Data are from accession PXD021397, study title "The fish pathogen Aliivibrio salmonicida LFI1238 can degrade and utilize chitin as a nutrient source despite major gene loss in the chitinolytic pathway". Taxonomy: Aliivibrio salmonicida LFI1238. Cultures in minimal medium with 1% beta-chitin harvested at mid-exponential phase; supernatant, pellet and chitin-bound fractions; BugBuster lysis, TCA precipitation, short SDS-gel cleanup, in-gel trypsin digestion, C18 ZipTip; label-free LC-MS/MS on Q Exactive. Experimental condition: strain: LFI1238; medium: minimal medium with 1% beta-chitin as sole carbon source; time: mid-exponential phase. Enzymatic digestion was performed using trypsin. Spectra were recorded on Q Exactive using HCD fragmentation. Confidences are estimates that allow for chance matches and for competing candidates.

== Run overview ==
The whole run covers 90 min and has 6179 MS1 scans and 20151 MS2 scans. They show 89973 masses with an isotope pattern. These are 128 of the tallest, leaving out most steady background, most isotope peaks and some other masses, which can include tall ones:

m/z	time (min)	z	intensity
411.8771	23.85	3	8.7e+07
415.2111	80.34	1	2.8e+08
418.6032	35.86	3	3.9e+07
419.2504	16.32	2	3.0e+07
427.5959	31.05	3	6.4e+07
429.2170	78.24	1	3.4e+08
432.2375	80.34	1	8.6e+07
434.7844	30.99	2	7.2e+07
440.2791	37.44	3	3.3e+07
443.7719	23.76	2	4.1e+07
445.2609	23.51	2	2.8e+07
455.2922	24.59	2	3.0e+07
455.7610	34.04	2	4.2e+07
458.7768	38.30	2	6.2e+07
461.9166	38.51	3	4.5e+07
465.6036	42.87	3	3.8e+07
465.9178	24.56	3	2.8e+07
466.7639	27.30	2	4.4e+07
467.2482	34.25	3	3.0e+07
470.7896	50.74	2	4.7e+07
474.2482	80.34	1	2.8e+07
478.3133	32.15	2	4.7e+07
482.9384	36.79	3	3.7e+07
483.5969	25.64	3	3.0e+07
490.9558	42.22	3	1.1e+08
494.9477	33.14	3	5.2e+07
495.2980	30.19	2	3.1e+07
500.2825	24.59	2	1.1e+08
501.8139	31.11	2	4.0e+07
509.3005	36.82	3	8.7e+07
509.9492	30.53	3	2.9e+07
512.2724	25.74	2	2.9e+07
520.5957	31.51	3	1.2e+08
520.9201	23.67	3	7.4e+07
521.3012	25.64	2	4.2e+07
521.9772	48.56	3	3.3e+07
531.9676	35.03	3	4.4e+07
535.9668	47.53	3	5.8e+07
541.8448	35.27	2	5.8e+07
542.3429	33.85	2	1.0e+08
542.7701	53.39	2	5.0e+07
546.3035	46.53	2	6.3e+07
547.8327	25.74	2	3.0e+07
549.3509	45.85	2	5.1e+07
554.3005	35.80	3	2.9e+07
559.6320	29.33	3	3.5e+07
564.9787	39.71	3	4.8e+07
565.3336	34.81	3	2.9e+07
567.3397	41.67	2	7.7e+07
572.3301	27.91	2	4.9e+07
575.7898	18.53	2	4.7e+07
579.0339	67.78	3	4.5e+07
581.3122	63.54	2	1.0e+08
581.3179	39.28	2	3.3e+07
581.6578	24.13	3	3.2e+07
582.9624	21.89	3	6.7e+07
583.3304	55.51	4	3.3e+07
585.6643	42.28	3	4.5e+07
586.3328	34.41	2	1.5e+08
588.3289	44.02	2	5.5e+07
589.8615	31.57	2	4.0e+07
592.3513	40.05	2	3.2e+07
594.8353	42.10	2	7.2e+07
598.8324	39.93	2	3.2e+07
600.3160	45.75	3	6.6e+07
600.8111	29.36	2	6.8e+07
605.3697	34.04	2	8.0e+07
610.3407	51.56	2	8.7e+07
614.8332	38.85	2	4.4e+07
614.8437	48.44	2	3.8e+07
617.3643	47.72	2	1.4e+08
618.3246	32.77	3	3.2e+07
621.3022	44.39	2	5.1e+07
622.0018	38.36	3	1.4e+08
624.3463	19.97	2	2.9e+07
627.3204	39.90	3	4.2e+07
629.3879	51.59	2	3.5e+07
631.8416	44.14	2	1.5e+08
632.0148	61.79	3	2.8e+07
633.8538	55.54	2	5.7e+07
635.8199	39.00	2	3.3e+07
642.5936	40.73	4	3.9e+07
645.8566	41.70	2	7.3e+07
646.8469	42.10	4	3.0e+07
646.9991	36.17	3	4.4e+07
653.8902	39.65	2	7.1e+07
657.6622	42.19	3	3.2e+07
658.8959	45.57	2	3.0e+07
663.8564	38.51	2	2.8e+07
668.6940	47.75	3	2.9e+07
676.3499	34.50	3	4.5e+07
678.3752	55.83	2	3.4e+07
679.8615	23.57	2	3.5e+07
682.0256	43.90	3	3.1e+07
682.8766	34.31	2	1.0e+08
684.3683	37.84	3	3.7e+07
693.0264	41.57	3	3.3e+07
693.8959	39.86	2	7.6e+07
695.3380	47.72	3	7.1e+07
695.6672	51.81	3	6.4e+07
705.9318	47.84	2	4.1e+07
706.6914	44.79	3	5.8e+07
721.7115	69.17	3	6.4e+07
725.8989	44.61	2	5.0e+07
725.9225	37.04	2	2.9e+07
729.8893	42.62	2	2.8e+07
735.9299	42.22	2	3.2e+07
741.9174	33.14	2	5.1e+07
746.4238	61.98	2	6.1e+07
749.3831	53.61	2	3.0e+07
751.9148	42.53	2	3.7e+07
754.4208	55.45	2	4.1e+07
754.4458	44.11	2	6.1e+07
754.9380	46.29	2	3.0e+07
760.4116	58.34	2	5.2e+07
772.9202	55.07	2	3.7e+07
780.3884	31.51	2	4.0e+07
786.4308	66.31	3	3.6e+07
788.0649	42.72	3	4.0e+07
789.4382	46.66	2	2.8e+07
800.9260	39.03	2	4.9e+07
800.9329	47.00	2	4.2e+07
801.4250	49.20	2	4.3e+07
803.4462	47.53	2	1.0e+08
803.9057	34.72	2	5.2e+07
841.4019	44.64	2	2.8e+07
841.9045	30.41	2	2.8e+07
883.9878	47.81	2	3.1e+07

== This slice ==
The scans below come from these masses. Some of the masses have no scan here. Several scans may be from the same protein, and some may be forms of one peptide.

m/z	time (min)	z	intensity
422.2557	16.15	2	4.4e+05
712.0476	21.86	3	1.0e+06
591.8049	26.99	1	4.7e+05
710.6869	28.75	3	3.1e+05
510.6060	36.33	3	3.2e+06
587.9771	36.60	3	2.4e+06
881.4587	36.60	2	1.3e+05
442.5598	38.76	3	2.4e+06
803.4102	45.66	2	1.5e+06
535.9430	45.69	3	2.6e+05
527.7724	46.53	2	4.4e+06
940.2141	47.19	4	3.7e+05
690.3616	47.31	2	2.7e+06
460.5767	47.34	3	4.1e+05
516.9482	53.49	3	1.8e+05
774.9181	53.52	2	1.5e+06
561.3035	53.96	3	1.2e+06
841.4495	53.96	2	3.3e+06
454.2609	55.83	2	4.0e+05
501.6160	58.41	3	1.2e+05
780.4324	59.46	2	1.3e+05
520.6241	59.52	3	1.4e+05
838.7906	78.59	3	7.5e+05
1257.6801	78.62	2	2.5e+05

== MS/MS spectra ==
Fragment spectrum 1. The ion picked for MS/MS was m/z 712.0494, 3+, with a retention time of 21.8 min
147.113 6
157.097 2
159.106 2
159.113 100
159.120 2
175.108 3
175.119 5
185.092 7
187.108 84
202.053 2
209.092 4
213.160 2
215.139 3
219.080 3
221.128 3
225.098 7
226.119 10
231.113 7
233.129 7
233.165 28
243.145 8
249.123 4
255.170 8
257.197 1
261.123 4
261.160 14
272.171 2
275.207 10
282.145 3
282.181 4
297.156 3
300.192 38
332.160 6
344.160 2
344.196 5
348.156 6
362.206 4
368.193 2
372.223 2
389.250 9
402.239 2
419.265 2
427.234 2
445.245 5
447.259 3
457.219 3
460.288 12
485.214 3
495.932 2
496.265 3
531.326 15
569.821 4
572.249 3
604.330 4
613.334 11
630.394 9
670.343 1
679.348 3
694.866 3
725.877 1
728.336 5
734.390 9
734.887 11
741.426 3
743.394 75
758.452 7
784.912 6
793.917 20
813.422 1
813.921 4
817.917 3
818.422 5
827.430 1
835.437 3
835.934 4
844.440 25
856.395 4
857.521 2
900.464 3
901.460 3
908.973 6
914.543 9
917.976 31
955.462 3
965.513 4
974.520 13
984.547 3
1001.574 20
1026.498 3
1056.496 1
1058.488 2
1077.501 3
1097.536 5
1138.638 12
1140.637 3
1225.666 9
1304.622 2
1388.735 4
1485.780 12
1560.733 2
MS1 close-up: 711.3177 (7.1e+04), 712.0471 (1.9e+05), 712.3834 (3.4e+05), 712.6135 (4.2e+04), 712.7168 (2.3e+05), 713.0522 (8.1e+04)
Best match: SVLFTTPYSHSGVQVAANKK (0.99)
Protein: Bacterial extracellular solute-binding protein (VSAL_II0445, B6ER69)
Marked peaks: 147.11 = y1, 157.10 = GV internal, 159.11 = a2, 187.11 = b2, 213.16 = VL internal, 221.13 = FT-CO internal, 225.10 = SH internal, 231.11 = FT-H2O internal, 233.13 = PY-CO internal, 233.17 = LF-CO internal, 243.15 = NK internal, 249.12 = FT internal, 257.20 = y2-H2O, 261.12 = PY internal, 261.16 = LF internal, 275.21 = y2, 282.18 = b3-H2O, 300.19 = b3, 344.20 = LFT-H2O internal, 348.16 = PYS internal, 362.21 = LFT internal, 372.22 = y3-NH3, 389.25 = y3, 419.27 = a4, 447.26 = b4, 460.29 = y4, 485.21 = PYSH internal, 531.33 = y5, 569.82 = y11 2+, 572.25 = PYSHS internal, 604.33 = y12-H2O 2+, 613.33 = y12 2+, 630.39 = y6, 694.87 = y13 2+, 734.39 = y14-H2O 2+, 734.89 = y14-NH3 2+, 741.43 = y7-NH3, 743.39 = y14 2+, 758.45 = y7, 784.91 = y15-H2O 2+, 793.92 = y15 2+, 835.44 = y16-H2O 2+, 835.93 = y16-NH3 2+, 844.44 = y16 2+, 857.52 = y8, 908.97 = y17-H2O 2+, 914.54 = y9, 917.98 = y17 2+, 965.51 = y18-H2O 2+, 974.52 = y18 2+, 984.55 = y10-NH3, 1001.57 = y10, 1138.64 = y11, 1225.67 = y12, 1388.74 = y13, 1485.78 = y14

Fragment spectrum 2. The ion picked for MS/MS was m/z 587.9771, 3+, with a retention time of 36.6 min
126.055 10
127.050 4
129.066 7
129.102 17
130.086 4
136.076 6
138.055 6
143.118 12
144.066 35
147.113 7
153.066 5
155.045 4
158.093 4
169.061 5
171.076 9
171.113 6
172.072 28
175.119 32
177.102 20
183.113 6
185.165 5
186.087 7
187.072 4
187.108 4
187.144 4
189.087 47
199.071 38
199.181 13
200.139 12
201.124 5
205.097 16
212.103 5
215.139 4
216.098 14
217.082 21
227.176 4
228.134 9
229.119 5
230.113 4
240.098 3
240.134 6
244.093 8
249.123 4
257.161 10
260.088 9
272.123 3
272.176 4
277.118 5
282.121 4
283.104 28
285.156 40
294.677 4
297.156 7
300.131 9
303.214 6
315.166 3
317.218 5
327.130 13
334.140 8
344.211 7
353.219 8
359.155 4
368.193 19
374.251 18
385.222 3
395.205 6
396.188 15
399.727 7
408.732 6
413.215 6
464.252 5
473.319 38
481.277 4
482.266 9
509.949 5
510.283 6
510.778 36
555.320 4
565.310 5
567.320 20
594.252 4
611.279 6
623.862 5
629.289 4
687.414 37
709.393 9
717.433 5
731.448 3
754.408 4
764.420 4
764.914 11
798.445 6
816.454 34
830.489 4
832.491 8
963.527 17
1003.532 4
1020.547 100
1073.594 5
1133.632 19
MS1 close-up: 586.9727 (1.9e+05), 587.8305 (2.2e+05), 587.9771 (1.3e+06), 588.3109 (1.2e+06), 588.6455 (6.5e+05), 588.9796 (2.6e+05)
Best match: DTQGNLIGFEVDVAKR (0.99)
Protein: Bacterial extracellular solute-binding protein (VSAL_II0445, B6ER69)
Marked peaks: 143.12 = IG-CO internal, 158.09 = y1-NH3, 171.11 = IG internal, 172.07 = GN internal, 175.12 = y1, 177.10 = GF-CO internal, 186.09 = QG internal, 189.09 = a2, 199.07 = b2-H2O, 199.18 = LI-CO internal, 200.14 = AK internal, 201.12 = EV-CO internal, 205.10 = GF internal, 212.10 = TQ-H2O internal, 217.08 = b2, 227.18 = LI internal, 228.13 = NL internal, 229.12 = EV internal, 230.11 = TQ internal, 249.12 = FE-CO internal, 277.12 = FE internal, 285.16 = GNL internal, 294.68 = y5 2+, 300.13 = QGN internal, 303.21 = y2, 327.13 = b3-H2O, 334.14 = GFE internal, 344.21 = y6 2+, 374.25 = y3, 399.73 = y7-H2O 2+, 408.73 = y7 2+, 413.22 = QGNL internal, 473.32 = y4, 482.27 = y8 2+, 510.78 = y9 2+, 567.32 = y10 2+, 611.28 = b6-H2O, 623.86 = y11 2+, 629.29 = b6, 687.41 = y6, 709.39 = y13 2+, 764.42 = y14-H2O 2+, 764.91 = y14-NH3 2+, 798.45 = y7-H2O, 816.45 = y7, 963.53 = y8, 1020.55 = y9, 1133.63 = y10

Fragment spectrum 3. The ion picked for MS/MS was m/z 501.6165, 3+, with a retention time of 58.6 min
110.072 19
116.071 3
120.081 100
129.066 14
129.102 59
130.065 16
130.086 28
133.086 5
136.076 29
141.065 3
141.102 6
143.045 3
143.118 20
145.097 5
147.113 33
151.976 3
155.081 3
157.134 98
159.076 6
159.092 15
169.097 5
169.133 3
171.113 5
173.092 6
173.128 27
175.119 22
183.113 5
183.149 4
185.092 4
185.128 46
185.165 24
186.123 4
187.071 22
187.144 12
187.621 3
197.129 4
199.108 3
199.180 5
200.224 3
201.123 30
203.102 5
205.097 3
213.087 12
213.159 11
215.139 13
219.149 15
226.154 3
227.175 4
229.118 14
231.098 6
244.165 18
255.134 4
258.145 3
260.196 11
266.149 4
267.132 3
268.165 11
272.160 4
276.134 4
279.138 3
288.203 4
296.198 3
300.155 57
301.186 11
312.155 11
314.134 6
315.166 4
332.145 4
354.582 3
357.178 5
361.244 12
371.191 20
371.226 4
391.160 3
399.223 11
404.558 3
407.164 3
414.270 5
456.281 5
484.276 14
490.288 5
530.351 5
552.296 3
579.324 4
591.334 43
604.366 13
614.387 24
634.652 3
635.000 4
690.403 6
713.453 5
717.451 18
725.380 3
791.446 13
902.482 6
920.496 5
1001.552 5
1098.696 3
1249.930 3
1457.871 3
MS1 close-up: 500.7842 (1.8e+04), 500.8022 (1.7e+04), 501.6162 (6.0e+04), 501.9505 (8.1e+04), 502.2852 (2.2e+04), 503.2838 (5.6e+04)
Best match: ALDALVETVTETLK (0.99)
Protein: DNA-binding protein HU-beta (hupB, B6EHK7)
Marked peaks: 129.10 = y1-H2O, 130.09 = y1-NH3, 147.11 = y1, 157.13 = a2, 185.13 = b2, 260.20 = y2, 272.16 = a3, 300.16 = b3, 314.13 = TET-H2O internal, 332.15 = TET internal, 361.24 = y3, 371.19 = b4, 399.22 = DALV internal, 456.28 = a5, 484.28 = b5, 490.29 = y4, 591.33 = y5, 690.40 = y6, 791.45 = y7, 902.48 = y8-H2O, 920.50 = y8, 1001.55 = y9-H2O

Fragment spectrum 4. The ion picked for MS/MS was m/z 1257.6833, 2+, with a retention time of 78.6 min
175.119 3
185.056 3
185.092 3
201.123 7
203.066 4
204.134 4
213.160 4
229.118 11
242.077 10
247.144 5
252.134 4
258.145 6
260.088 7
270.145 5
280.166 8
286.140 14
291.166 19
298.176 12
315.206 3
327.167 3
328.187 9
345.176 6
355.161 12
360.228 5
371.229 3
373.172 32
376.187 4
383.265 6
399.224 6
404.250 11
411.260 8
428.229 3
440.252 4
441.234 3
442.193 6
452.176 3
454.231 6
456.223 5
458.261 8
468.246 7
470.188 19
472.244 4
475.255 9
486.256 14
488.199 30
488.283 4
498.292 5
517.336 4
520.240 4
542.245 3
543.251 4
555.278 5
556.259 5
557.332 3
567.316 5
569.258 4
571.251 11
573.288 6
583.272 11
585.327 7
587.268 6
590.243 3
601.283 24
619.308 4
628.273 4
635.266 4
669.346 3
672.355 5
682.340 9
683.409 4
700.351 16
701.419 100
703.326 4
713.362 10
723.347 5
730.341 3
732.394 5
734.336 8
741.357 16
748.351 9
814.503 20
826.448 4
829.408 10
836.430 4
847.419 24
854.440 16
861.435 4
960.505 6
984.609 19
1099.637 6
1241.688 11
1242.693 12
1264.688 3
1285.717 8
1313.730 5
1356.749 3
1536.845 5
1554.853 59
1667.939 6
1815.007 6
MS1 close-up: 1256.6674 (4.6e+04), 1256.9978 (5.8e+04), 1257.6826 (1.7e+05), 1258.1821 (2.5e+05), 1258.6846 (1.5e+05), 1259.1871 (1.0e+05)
Best match: DSGLDIVFIPTAWDGIIPSLISGK (0.99)
Protein: Bacterial extracellular solute-binding protein (VSAL_II0445, B6ER69)
Marked peaks: 185.06 = b2-H2O, 185.09 = PS internal, 201.12 = SL internal, 203.07 = b2, 204.13 = y2, 213.16 = IV internal, 229.12 = LD internal, 242.08 = b3-H2O, 247.14 = VF internal, 252.13 = PTA-H2O internal, 258.15 = SGL internal, 260.09 = b3, 270.15 = PTA internal, 280.17 = IPS-H2O internal, 286.14 = GLD internal, 291.17 = y3, 298.18 = IPS internal, 328.19 = DIV internal, 345.18 = a4, 355.16 = b4-H2O, 360.23 = IVF internal, 371.23 = LISG internal, 373.17 = b4, 399.22 = GLDI internal, 404.25 = y4, 411.26 = IIPS internal, 456.22 = PTAW internal, 470.19 = b5-H2O, 475.26 = DIVF internal, 488.20 = b5, 498.29 = PSLIS internal, 517.34 = y5, 571.25 = PTAWD internal, 573.29 = a6, 583.27 = b6-H2O, 601.28 = b6, 628.27 = PTAWDG internal, 672.36 = a7, 682.34 = b7-H2O, 683.41 = y7-H2O, 700.35 = b7, 701.42 = y7, 814.50 = y8, 829.41 = b8-H2O, 847.42 = b8, 960.51 = b9, 984.61 = y10, 1099.64 = y11, 1285.72 = y12, 1356.75 = y13, 1536.85 = y15-H2O, 1554.85 = y15, 1667.94 = y16, 1815.01 = y17

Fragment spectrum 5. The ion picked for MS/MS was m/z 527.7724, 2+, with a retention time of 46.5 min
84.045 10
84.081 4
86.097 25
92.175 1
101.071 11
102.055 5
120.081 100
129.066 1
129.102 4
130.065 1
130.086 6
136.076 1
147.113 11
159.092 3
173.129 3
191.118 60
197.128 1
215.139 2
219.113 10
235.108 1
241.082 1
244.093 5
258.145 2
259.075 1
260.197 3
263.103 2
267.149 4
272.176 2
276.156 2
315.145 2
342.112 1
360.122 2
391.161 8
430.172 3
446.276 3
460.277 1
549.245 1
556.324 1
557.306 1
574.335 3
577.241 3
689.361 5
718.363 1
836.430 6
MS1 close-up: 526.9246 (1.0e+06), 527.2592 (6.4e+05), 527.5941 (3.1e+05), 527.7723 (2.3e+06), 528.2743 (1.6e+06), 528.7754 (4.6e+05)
Best match: AFFDQWIK (0.99)
Protein: Bacterial extracellular solute-binding protein (VSAL_II0445, B6ER69)
Marked peaks: 84.05 = Imm-Q-NH3, 84.08 = Imm-K-NH3, 86.10 = Imm-L/I, 101.07 = Imm-Q, 120.08 = Imm-F, 129.10 = y1-H2O, 130.09 = y1-NH3, 147.11 = y1, 159.09 = Imm-W, 191.12 = a2, 219.11 = b2, 235.11 = FD-CO internal, 244.09 = DQ internal, 260.20 = y2, 263.10 = FD internal, 315.15 = QW internal, 391.16 = FDQ internal, 430.17 = DQW internal, 446.28 = y3, 556.32 = y4-H2O, 557.31 = y4-NH3, 574.34 = y4, 577.24 = FDQW internal, 689.36 = y5, 836.43 = y6

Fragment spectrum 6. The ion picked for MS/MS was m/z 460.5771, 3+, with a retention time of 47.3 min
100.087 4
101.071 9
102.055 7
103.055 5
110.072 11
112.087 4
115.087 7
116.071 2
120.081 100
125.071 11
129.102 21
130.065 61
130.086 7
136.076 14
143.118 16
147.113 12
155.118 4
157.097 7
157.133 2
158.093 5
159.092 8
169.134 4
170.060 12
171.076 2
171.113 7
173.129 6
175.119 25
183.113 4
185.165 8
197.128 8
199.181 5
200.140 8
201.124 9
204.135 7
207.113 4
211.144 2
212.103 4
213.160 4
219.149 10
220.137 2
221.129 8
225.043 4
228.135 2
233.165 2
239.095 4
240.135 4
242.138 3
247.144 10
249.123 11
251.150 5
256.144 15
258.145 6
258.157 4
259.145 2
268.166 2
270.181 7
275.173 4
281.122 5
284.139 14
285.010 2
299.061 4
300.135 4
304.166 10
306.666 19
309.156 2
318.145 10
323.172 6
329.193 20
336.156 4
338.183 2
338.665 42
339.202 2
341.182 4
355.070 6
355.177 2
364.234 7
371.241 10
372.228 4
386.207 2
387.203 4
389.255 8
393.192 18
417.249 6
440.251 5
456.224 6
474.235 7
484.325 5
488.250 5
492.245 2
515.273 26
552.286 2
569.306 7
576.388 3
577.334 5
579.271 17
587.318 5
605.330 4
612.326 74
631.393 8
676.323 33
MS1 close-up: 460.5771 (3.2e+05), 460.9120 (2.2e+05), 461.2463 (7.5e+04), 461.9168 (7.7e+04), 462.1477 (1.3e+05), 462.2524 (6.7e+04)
Best match: VGLSTFVPWAM(+15.99)R (0.99)
Protein: Bacterial extracellular solute-binding protein (VSAL_II0445, B6ER69)
Marked peaks: 112.09 = Imm-R-NH3, 120.08 = Imm-F, 129.10 = a2, 157.10 = b2, 158.09 = y1-NH3, 159.09 = Imm-W, 175.12 = y1, 240.14 = GLS-H2O internal, 258.15 = GLS internal, 258.16 = y2-CH4SO, 270.18 = b3, 306.67 = y5-CH4SO 2+, 318.15 = STF-H2O internal, 329.19 = y3-CH4SO, 336.16 = STF internal, 338.67 = y5 2+, 339.20 = b4-H2O, 355.18 = PWA internal, 393.19 = y3, 440.25 = b5-H2O, 515.27 = y4-CH4SO, 577.33 = a6, 579.27 = y4, 587.32 = b6-H2O, 605.33 = b6, 612.33 = y5-CH4SO, 676.32 = y5

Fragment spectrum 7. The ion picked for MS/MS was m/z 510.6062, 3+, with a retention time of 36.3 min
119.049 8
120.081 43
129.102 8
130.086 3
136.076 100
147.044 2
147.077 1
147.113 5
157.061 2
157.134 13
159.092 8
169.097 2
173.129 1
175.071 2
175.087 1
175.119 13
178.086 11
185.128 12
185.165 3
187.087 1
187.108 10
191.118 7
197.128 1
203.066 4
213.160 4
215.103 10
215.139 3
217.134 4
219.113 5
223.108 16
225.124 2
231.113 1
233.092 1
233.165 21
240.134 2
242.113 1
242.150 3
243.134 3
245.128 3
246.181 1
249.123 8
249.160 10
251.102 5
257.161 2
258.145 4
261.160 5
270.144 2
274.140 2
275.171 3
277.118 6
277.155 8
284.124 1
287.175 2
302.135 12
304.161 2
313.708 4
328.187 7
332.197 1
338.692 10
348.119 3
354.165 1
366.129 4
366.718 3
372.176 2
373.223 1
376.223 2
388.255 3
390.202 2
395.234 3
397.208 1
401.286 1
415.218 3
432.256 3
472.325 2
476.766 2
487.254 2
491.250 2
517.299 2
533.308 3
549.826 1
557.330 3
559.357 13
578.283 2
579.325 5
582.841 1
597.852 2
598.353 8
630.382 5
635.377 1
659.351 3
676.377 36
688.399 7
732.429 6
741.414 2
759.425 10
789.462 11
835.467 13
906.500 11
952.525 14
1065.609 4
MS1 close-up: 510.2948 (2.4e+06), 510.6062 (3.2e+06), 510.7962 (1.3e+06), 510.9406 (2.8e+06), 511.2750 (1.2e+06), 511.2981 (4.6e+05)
Best match: YSDVLYLPFKER (0.99)
Protein: Bacterial extracellular solute-binding protein (VSAL_II0445, B6ER69)
Marked peaks: 120.08 = Imm-F, 136.08 = Imm-Y, 175.07 = SD-CO internal, 175.12 = y1, 185.17 = VL-CO internal, 187.11 = DV-CO internal, 203.07 = SD internal, 213.16 = VL internal, 215.10 = DV internal, 217.13 = PF-CO internal, 223.11 = a2, 233.09 = b2-H2O, 240.13 = KE-H2O internal, 245.13 = PF internal, 249.16 = LY-CO internal, 251.10 = b2, 258.15 = KE internal, 277.16 = LY internal, 284.12 = SDV-H2O internal, 302.14 = SDV internal, 304.16 = y2, 328.19 = DVL internal, 338.69 = y5 2+, 348.12 = b3-H2O, 366.13 = b3, 373.22 = PFK internal, 376.22 = VLY internal, 395.23 = y6 2+, 415.22 = SDVL internal, 432.26 = y3, 476.77 = y7 2+, 491.25 = DVLY internal, 533.31 = y8 2+, 578.28 = b5, 579.33 = y4, 582.84 = y9 2+, 659.35 = y5-NH3, 676.38 = y5, 789.46 = y6, 952.53 = y7, 1065.61 = y8
Likely interfering peptide: IAFESALLR [z=2] - 185.13 = b2, 332.20 = b3, 401.29 = y3, 472.33 = y4, 559.36 = y5, 688.40 = y6, 835.47 = y7, 906.50 = y8

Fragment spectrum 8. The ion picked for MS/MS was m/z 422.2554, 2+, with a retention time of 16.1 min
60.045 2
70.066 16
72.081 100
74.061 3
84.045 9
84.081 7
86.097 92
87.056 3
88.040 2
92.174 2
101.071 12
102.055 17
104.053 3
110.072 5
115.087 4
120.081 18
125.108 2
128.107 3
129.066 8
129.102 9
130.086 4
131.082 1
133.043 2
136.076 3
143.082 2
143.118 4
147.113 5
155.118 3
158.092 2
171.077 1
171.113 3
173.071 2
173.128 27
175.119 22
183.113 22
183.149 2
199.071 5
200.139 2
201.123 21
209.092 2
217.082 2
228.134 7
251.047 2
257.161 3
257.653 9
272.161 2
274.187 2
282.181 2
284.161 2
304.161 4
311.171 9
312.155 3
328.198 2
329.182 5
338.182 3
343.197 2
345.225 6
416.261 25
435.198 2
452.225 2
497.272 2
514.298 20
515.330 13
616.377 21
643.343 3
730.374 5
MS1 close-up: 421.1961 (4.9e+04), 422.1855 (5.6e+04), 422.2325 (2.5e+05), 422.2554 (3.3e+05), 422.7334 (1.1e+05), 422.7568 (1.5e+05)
Best match: GAVTVAAVR (0.99)
Protein: Bacterial extracellular solute-binding protein (VSAL_II0445, B6ER69)
Marked peaks: 72.08 = Imm-V, 74.06 = Imm-T, 101.07 = a2, 129.07 = b2, 158.09 = y1-NH3, 175.12 = y1, 200.14 = a3, 228.13 = b3, 257.16 = y2-NH3, 272.16 = AVT internal, 274.19 = y2, 311.17 = b4-H2O, 328.20 = y3-NH3, 329.18 = b4, 343.20 = TVAA internal, 345.23 = y3, 416.26 = y4, 515.33 = y5, 616.38 = y6

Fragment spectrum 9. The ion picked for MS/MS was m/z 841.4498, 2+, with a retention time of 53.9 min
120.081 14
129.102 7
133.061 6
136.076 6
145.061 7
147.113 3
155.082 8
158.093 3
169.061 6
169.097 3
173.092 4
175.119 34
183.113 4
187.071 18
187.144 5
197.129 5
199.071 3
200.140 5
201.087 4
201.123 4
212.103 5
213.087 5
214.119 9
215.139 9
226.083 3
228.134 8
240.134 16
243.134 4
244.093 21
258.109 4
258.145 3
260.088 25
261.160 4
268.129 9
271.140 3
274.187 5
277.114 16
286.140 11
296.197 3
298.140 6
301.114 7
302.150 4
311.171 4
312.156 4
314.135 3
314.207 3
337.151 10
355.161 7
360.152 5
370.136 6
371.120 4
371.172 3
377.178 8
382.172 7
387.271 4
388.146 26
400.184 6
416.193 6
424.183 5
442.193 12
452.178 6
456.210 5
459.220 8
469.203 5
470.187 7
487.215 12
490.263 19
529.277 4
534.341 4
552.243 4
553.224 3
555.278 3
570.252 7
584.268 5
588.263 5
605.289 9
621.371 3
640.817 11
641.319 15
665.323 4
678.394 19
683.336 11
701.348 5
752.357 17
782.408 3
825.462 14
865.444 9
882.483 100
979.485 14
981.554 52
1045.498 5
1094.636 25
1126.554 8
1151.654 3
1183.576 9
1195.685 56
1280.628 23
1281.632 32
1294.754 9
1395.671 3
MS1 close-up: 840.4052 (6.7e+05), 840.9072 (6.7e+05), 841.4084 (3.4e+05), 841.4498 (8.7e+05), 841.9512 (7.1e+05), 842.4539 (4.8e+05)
Best match: SGDQVTLVGFGSFIVR (0.99)
Protein: DNA-binding protein HU-beta (hupB, B6EHK7)
Marked peaks: 120.08 = Imm-F, 145.06 = b2, 158.09 = y1-NH3, 175.12 = y1, 183.11 = VT-H2O internal, 187.14 = TL-CO internal, 197.13 = TL-H2O internal, 200.14 = QV-CO internal, 201.12 = VT internal, 215.14 = TL internal, 228.13 = QV internal, 244.09 = DQ internal, 260.09 = b3, 261.16 = FI internal, 274.19 = y2, 296.20 = VTL-H2O internal, 301.11 = GDQ internal, 314.21 = VTL internal, 360.15 = a4, 370.14 = b4-H2O, 371.12 = b4-NH3, 387.27 = y3, 388.15 = b4, 459.22 = a5, 469.20 = b5-H2O, 470.19 = b5-NH3, 487.22 = b5, 534.34 = y4, 570.25 = b6-H2O, 588.26 = b6, 621.37 = y5, 678.39 = y6, 683.34 = b7-H2O, 701.35 = b7, 782.41 = b8-H2O, 825.46 = y7, 882.48 = y8, 981.55 = y9, 1094.64 = y10, 1195.69 = y11, 1294.75 = y12
Likely interfering peptide: EGVNPGFNLFDLSDR [z=2] - 187.07 = b2, 286.14 = b3, 377.18 = y3, 400.18 = b4, 490.26 = y4, 605.29 = y5, 752.36 = y6, 865.44 = y7, 979.49 = y8, 1126.55 = y9, 1183.58 = y10, 1280.63 = y11

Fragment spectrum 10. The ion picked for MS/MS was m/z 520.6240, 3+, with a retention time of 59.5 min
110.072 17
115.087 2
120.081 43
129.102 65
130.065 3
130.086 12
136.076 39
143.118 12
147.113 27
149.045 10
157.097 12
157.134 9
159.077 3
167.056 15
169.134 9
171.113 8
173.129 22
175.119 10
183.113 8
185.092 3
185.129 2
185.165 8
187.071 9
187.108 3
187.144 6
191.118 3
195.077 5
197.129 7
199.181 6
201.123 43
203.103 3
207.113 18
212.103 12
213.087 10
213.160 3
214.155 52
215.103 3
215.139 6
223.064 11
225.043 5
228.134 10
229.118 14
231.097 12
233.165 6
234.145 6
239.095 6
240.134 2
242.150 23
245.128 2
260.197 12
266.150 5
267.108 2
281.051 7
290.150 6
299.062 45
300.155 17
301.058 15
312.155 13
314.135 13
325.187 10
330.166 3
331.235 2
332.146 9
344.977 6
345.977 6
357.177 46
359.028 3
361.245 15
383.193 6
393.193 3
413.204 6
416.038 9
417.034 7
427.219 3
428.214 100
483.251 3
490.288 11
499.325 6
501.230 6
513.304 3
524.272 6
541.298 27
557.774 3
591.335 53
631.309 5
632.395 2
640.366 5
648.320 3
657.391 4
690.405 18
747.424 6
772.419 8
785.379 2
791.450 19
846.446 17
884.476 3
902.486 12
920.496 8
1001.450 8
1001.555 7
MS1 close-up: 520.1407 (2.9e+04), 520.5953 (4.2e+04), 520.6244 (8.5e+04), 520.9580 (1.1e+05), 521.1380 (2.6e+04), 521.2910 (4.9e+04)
Against scan 3, the neutral mass is about 57.02 Da heavier. Recurring here: that scan's y1, y2, y3, y4, y5, y6, y7 and y8. Shifted by that mass: that scan's b2 to 242.15, b3 to 357.18, b4 to 428.21, b5 to 541.30.
Best match: (+57.02)-ALDALVETVTETLK (0.75)
Protein: DNA-binding protein HU-beta (hupB, B6EHK7), if the peptide is right
Marked peaks: 129.10 = y1-H2O, 130.09 = y1-NH3, 147.11 = y1, 214.16 = a2, 242.15 = b2, 260.20 = y2, 300.16 = LDA internal, 312.16 = VET-H2O internal, 314.14 = TET-H2O internal, 330.17 = VET internal, 332.15 = TET internal, 357.18 = b3, 361.25 = y3, 428.21 = b4, 490.29 = y4, 513.30 = a5, 541.30 = b5, 591.34 = y5, 640.37 = b6, 690.41 = y6, 791.45 = y7, 902.49 = y8-H2O, 920.50 = y8, 1001.56 = y9-H2O

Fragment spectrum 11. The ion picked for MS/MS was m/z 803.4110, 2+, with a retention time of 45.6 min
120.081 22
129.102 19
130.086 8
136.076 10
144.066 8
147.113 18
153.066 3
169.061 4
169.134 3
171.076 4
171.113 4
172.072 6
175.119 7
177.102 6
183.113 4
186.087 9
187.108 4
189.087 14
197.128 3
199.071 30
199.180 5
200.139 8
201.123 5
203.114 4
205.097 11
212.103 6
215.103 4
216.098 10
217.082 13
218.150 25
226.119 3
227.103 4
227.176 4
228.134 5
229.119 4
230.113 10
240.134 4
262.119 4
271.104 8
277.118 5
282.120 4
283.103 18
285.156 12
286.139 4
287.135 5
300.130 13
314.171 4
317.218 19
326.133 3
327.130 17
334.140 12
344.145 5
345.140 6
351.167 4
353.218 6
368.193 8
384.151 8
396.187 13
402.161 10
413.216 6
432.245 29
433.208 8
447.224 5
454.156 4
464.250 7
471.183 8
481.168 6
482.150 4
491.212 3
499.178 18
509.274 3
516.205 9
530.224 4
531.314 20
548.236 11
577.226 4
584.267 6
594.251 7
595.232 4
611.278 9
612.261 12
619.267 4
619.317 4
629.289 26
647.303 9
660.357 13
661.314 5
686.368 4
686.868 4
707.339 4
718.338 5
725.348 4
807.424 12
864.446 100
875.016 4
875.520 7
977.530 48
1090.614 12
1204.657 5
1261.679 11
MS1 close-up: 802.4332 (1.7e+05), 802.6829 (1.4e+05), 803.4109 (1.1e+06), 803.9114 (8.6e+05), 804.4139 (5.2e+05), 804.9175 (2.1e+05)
Relative to scan 2, this peptide measures about 156.10 Da lighter. Shared peaks include that scan's b2 and b6. Shifted by that mass: that scan's y2 to 147.11 (y1 here), y3 to 218.15 (y2 here), y4 to 317.22 (y3 here), y6 to 531.31 (y5 here), y7 to 660.36 (y6 here).
Best match: DTQGNLIGFEVDVAK (0.99)
Protein: Bacterial extracellular solute-binding protein (VSAL_II0445, B6ER69)
Marked peaks: 120.08 = Imm-F, 129.10 = y1-H2O, 130.09 = y1-NH3, 147.11 = y1, 171.11 = IG internal, 172.07 = GN internal, 177.10 = GF-CO internal, 186.09 = QG internal, 187.11 = VD-CO internal, 189.09 = a2, 199.07 = b2-H2O, 199.18 = LI-CO internal, 200.14 = y2-H2O, 201.12 = y2-NH3, 205.10 = GF internal, 212.10 = TQ-H2O internal, 215.10 = VD internal, 217.08 = b2, 218.15 = y2, 227.18 = LI internal, 228.13 = NL internal, 229.12 = EV internal, 230.11 = TQ internal, 277.12 = FE internal, 285.16 = GNL internal, 286.14 = DVA internal, 287.14 = TQG internal, 300.13 = QGN internal, 314.17 = VDV internal, 317.22 = y3, 326.13 = EVD-H2O internal, 327.13 = b3-H2O, 334.14 = GFE internal, 344.15 = EVD internal, 345.14 = b3, 384.15 = b4-H2O, 402.16 = b4, 413.22 = QGNL internal, 432.25 = y4, 433.21 = GFEV internal, 447.22 = IGFE internal, 491.21 = FEVD internal, 499.18 = b5-NH3, 516.21 = b5, 531.31 = y5, 611.28 = b6-H2O, 612.26 = b6-NH3, 629.29 = b6, 660.36 = y6, 686.37 = y13-H2O 2+, 686.87 = y13-H2O 2+ M+1, 725.35 = b7-NH3, 807.42 = y7, 864.45 = y8, 977.53 = y9, 1090.61 = y10, 1204.66 = y11, 1261.68 = y12

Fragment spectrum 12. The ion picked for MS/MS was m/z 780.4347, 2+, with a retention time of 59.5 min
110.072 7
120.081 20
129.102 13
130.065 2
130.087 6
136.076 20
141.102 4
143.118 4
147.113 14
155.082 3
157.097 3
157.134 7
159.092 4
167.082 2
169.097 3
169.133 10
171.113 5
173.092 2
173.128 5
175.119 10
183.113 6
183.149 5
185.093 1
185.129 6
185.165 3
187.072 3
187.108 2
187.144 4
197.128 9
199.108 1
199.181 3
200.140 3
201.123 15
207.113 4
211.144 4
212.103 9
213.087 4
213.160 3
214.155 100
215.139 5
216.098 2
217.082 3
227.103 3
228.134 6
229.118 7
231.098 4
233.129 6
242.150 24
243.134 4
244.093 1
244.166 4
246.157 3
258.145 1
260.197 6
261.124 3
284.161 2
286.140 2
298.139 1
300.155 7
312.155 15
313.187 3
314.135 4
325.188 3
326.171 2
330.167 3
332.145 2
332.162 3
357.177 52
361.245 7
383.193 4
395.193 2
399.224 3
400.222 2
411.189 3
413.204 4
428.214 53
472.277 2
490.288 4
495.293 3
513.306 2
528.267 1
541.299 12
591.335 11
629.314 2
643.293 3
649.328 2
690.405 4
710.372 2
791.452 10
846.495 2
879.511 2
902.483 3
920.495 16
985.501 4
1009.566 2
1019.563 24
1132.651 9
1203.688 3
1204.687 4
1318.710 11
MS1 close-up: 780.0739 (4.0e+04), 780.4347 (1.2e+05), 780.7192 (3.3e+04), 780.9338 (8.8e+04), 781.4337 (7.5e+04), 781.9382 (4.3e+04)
Relative to scan 3, this peptide measures about 57.03 Da heavier. Recurring here: scan 3's y1, y2, y3, y4, y5, y6, y7 and y8. Moved by the same mass: that scan's b2 to 242.15, b3 to 357.18, b4 to 428.21, b5 to 541.30.
Best match: (+57.02)-ALDALVETVTETLK (0.75)
Protein: DNA-binding protein HU-beta (hupB, B6EHK7), if the peptide is right
Marked peaks: 129.10 = y1-H2O, 130.09 = y1-NH3, 147.11 = y1, 157.13 = AL-CO internal, 173.13 = TV-CO internal, 183.11 = TV-H2O internal, 185.13 = AL internal, 185.17 = LV-CO internal, 187.07 = DA internal, 187.14 = TL-CO internal, 197.13 = TL-H2O internal, 201.12 = TV internal, 213.09 = ET-H2O internal, 213.16 = LV internal, 214.16 = a2, 215.14 = TL internal, 229.12 = LD internal, 231.10 = ET internal, 242.15 = b2, 260.20 = y2, 300.16 = LDA internal, 312.16 = VET-H2O internal, 314.14 = TET-H2O internal, 330.17 = VET internal, 332.15 = TET internal, 357.18 = b3, 361.25 = y3, 399.22 = DALV internal, 400.22 = a4, 428.21 = b4, 472.28 = y4-H2O, 490.29 = y4, 513.31 = a5, 541.30 = b5, 591.34 = y5, 690.41 = y6, 791.45 = y7, 902.48 = y8-H2O, 920.50 = y8, 1019.56 = y9, 1132.65 = y10, 1203.69 = y11, 1204.69 = y11 M+1, 1318.71 = y12

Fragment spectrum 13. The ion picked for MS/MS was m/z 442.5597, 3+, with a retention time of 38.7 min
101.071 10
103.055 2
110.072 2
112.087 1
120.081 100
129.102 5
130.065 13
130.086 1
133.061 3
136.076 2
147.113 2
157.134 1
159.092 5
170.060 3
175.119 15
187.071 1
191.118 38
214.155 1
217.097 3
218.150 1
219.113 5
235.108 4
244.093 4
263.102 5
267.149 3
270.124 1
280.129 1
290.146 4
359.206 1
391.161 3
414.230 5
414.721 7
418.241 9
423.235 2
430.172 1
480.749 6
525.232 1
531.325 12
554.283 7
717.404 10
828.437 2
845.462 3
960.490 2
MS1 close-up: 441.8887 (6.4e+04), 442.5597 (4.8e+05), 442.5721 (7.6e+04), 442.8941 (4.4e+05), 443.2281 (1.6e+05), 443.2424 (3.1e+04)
Relative to scan 5, the neutral mass is about 271.13 Da heavier. Shared peaks include that scan's b2. Shifted by that mass: scan 5's y1 to 418.24 (y3 here), y2 to 531.33 (y4 here), y3 to 717.40 (y5 here), y4 to 845.46 (y6 here), y5 to 960.49 (y7 here).
Best match: AFFDQWIKDR (0.99)
Protein: Bacterial extracellular solute-binding protein (VSAL_II0445, B6ER69)
Marked peaks: 101.07 = Imm-Q, 112.09 = Imm-R-NH3, 120.08 = Imm-F, 159.09 = Imm-W, 175.12 = y1, 191.12 = a2, 219.11 = b2, 235.11 = FD-CO internal, 244.09 = DQ internal, 263.10 = FD internal, 290.15 = y2, 359.21 = y5 2+, 391.16 = FDQ internal, 414.23 = y6-H2O 2+, 414.72 = y6-NH3 2+, 418.24 = y3, 423.24 = y6 2+, 430.17 = DQW internal, 480.75 = y7 2+, 531.33 = y4, 554.28 = y8 2+, 717.40 = y5, 828.44 = y6-NH3, 845.46 = y6, 960.49 = y7

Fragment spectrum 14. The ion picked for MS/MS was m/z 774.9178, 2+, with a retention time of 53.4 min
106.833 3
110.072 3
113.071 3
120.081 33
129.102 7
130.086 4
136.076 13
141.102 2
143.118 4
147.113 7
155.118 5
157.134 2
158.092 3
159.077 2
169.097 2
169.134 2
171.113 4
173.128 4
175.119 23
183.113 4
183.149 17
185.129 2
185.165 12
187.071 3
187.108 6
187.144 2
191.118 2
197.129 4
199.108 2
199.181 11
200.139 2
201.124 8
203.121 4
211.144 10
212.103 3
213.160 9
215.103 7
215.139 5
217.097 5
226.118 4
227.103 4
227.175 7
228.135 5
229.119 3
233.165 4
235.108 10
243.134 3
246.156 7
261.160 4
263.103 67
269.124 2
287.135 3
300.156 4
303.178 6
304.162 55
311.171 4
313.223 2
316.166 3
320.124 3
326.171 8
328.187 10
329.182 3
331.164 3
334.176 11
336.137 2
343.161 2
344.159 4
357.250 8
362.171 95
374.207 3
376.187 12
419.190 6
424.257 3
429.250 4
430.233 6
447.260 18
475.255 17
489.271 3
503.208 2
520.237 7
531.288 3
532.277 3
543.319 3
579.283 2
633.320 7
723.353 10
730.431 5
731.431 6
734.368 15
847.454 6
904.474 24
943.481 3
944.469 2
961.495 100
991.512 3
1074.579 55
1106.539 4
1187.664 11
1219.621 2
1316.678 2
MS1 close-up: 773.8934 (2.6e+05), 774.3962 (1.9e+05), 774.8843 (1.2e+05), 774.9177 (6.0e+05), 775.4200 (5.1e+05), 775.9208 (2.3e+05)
Best match: FDVIIGGLTITDER (0.99)
Protein: Bacterial extracellular solute-binding protein (VSAL_II0445, B6ER69)
Marked peaks: 120.08 = Imm-F, 143.12 = IG-CO internal, 158.09 = y1-NH3, 171.11 = IG internal, 175.12 = y1, 185.17 = VI-CO internal, 187.11 = DV-CO internal, 187.14 = LT-CO internal, 197.13 = LT-H2O internal, 199.18 = II-CO internal, 213.16 = VI internal, 215.10 = DV internal, 215.14 = LT internal, 227.18 = II internal, 228.14 = IGG internal, 235.11 = a2, 263.10 = b2, 287.14 = y2-NH3, 304.16 = y2, 328.19 = DVI internal, 329.18 = GGLT internal, 334.18 = a3, 344.16 = b3-H2O, 362.17 = b3, 419.19 = y3, 447.26 = a4, 475.26 = b4, 503.21 = y4-NH3, 520.24 = y4, 633.32 = y5, 734.37 = y6, 847.45 = y7, 904.47 = y8, 943.48 = y9-H2O, 944.47 = y9-NH3, 961.50 = y9, 1074.58 = y10, 1187.66 = y11

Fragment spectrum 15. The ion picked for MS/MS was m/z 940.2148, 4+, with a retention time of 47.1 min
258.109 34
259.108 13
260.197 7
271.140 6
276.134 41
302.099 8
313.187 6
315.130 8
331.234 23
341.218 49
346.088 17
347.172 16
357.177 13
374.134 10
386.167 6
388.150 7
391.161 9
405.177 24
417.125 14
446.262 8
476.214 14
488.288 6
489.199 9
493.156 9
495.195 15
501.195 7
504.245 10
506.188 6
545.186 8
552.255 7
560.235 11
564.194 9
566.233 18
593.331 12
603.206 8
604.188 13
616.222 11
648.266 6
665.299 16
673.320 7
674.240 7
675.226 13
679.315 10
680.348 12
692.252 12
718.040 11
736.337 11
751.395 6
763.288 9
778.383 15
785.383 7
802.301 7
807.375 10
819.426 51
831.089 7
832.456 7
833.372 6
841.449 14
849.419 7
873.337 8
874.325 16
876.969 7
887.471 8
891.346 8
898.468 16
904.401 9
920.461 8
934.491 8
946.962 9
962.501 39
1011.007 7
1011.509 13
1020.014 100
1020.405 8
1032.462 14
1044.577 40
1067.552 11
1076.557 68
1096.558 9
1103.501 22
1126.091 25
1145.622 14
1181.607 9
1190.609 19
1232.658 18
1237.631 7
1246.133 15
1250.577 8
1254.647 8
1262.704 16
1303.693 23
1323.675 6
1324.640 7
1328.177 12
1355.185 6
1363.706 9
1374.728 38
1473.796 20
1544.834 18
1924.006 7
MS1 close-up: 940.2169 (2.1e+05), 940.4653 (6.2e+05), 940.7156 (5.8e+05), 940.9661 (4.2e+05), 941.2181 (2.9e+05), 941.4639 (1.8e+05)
Best match: VLQFDDDAQAFQEVLN(+0.98)GNAHAVAASTPKPEFDAIK (0.98)
Protein: Bacterial extracellular solute-binding protein (VSAL_II0445, B6ER69)
Marked peaks: 258.11 = QE internal, 260.20 = y2, 271.14 = AQA internal, 276.13 = QF internal, 302.10 = DDA internal, 313.19 = AVAA internal, 315.13 = DAQ internal, 331.23 = y3, 341.22 = b3, 346.09 = DDD internal, 347.17 = QAF internal, 357.18 = QEV internal, 386.17 = DAQA internal, 391.16 = QFD internal, 405.18 = FQE internal, 417.13 = DDDA internal, 446.26 = y4, 476.21 = AFQE internal, 488.29 = b4, 489.20 = PEFD internal, 493.16 = FDDD internal, 504.25 = LQFD internal, 506.19 = QFDD internal, 560.24 = PEFDA internal, 593.33 = y5, 673.32 = PEFDAI internal, 680.35 = y20 3+, 718.04 = y21 3+, 819.43 = y7, 833.37 = b7, 841.45 = y16 2+, 876.97 = y17 2+, 904.40 = b8, 962.50 = y19 2+, 1011.01 = y20-H2O 2+, 1011.51 = y20-NH3 2+, 1020.01 = y20 2+, 1032.46 = b9, 1044.58 = y9, 1067.55 = y21-H2O 2+, 1076.56 = y21 2+, 1103.50 = b10, 1126.09 = y22 2+, 1145.62 = y10, 1181.61 = y23-H2O 2+, 1190.61 = y23 2+, 1232.66 = y11, 1246.13 = y24-NH3 2+, 1250.58 = b11, 1254.65 = y24 2+, 1303.69 = y12, 1328.18 = y25 2+, 1355.19 = y26-NH3 2+, 1363.71 = y26 2+, 1374.73 = y13, 1473.80 = y14, 1544.83 = y15, 1924.01 = y19

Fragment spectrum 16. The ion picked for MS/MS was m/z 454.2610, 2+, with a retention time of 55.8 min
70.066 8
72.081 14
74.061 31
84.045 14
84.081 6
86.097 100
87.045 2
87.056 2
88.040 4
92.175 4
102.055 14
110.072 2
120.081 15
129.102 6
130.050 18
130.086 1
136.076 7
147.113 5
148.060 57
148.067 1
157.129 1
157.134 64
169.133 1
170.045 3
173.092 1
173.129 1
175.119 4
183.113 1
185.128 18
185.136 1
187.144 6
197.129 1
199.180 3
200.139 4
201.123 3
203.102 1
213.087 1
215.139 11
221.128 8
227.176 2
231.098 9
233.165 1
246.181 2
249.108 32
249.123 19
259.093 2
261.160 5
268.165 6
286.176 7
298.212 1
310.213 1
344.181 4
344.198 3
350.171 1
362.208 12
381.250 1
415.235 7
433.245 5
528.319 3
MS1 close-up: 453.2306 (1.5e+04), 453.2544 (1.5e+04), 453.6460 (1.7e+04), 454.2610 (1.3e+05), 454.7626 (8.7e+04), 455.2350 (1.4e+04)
Best match: AITFLLTE (0.99)
Protein: DUF86 domain-containing protein (VSAL_I3045, B6EHF0)
Marked peaks: 74.06 = Imm-T, 84.05 = Imm-E-H2O, 86.10 = Imm-L/I, 102.06 = Imm-E, 120.08 = Imm-F, 130.05 = y1-H2O, 148.06 = y1, 157.13 = a2, 185.13 = b2, 187.14 = IT-CO internal, 197.13 = IT-H2O internal, 199.18 = LL-CO internal, 215.14 = IT internal, 221.13 = TF-CO internal, 227.18 = LL internal, 231.10 = y2-H2O, 233.17 = FL-CO internal, 249.11 = y2, 249.12 = TF internal, 261.16 = FL internal, 268.17 = b3-H2O, 286.18 = b3, 344.18 = y3-H2O, 344.20 = ITF-H2O internal, 362.21 = ITF internal, 415.24 = b4-H2O, 433.25 = b4, 528.32 = b5-H2O

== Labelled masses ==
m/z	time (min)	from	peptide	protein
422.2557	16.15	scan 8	GAVTVAAVR	Bacterial extracellular solute-binding protein (B6ER69)
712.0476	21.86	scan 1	SVLFTTPYSHSGVQVAANKK	Bacterial extracellular solute-binding protein (B6ER69)
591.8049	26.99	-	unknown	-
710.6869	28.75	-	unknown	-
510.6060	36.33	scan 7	YSDVLYLPFKER	Bacterial extracellular solute-binding protein (B6ER69)
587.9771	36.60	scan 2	DTQGNLIGFEVDVAKR	Bacterial extracellular solute-binding protein (B6ER69)
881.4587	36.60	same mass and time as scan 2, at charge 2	DTQGNLIGFEVDVAKR	Bacterial extracellular solute-binding protein (B6ER69)
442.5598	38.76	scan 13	AFFDQWIKDR	Bacterial extracellular solute-binding protein (B6ER69)
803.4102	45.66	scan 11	DTQGNLIGFEVDVAK	Bacterial extracellular solute-binding protein (B6ER69)
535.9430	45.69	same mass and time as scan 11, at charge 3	DTQGNLIGFEVDVAK	Bacterial extracellular solute-binding protein (B6ER69)
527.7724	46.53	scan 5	AFFDQWIK	Bacterial extracellular solute-binding protein (B6ER69)
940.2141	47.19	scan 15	VLQFDDDAQAFQEVLN(+0.98)GNAHAVAASTPKPEFDAIK	Bacterial extracellular solute-binding protein (B6ER69)
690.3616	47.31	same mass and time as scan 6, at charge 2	VGLSTFVPWAM(+15.99)R	Bacterial extracellular solute-binding protein (B6ER69)
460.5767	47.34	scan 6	VGLSTFVPWAM(+15.99)R	Bacterial extracellular solute-binding protein (B6ER69)
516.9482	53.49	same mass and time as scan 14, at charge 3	FDVIIGGLTITDER	Bacterial extracellular solute-binding protein (B6ER69)
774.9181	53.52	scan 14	FDVIIGGLTITDER	Bacterial extracellular solute-binding protein (B6ER69)
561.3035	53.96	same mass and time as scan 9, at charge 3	SGDQVTLVGFGSFIVR	hupB
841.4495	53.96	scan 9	SGDQVTLVGFGSFIVR	hupB
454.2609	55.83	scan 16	AITFLLTE	DUF86 domain-containing protein (B6EHF0)
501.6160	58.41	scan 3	ALDALVETVTETLK	hupB
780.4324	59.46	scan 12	(+57.02)-ALDALVETVTETLK (uncertain)	hupB, if the peptide is right
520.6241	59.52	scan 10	(+57.02)-ALDALVETVTETLK (uncertain)	hupB, if the peptide is right
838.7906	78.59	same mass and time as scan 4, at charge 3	DSGLDIVFIPTAWDGIIPSLISGK	Bacterial extracellular solute-binding protein (B6ER69)
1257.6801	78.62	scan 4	DSGLDIVFIPTAWDGIIPSLISGK	Bacterial extracellular solute-binding protein (B6ER69)

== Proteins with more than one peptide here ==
- Scans 1, 2, 4, 5, 6, 7, 8, 11, 13, 14 and 15: 11 peptides of Bacterial extracellular solute-binding protein (VSAL_II0445, B6ER69). These scans cover residues 39-66, 70-107, 110-129, 151-159, 167-213 and 232-241 of its 266 residues.
- Scans 3 and 9: 2 peptides of DNA-binding protein HU-beta (hupB, B6EHK7). These scans cover residues 32-61 of its 98 residues. Scans 10 and 12 may belong here too.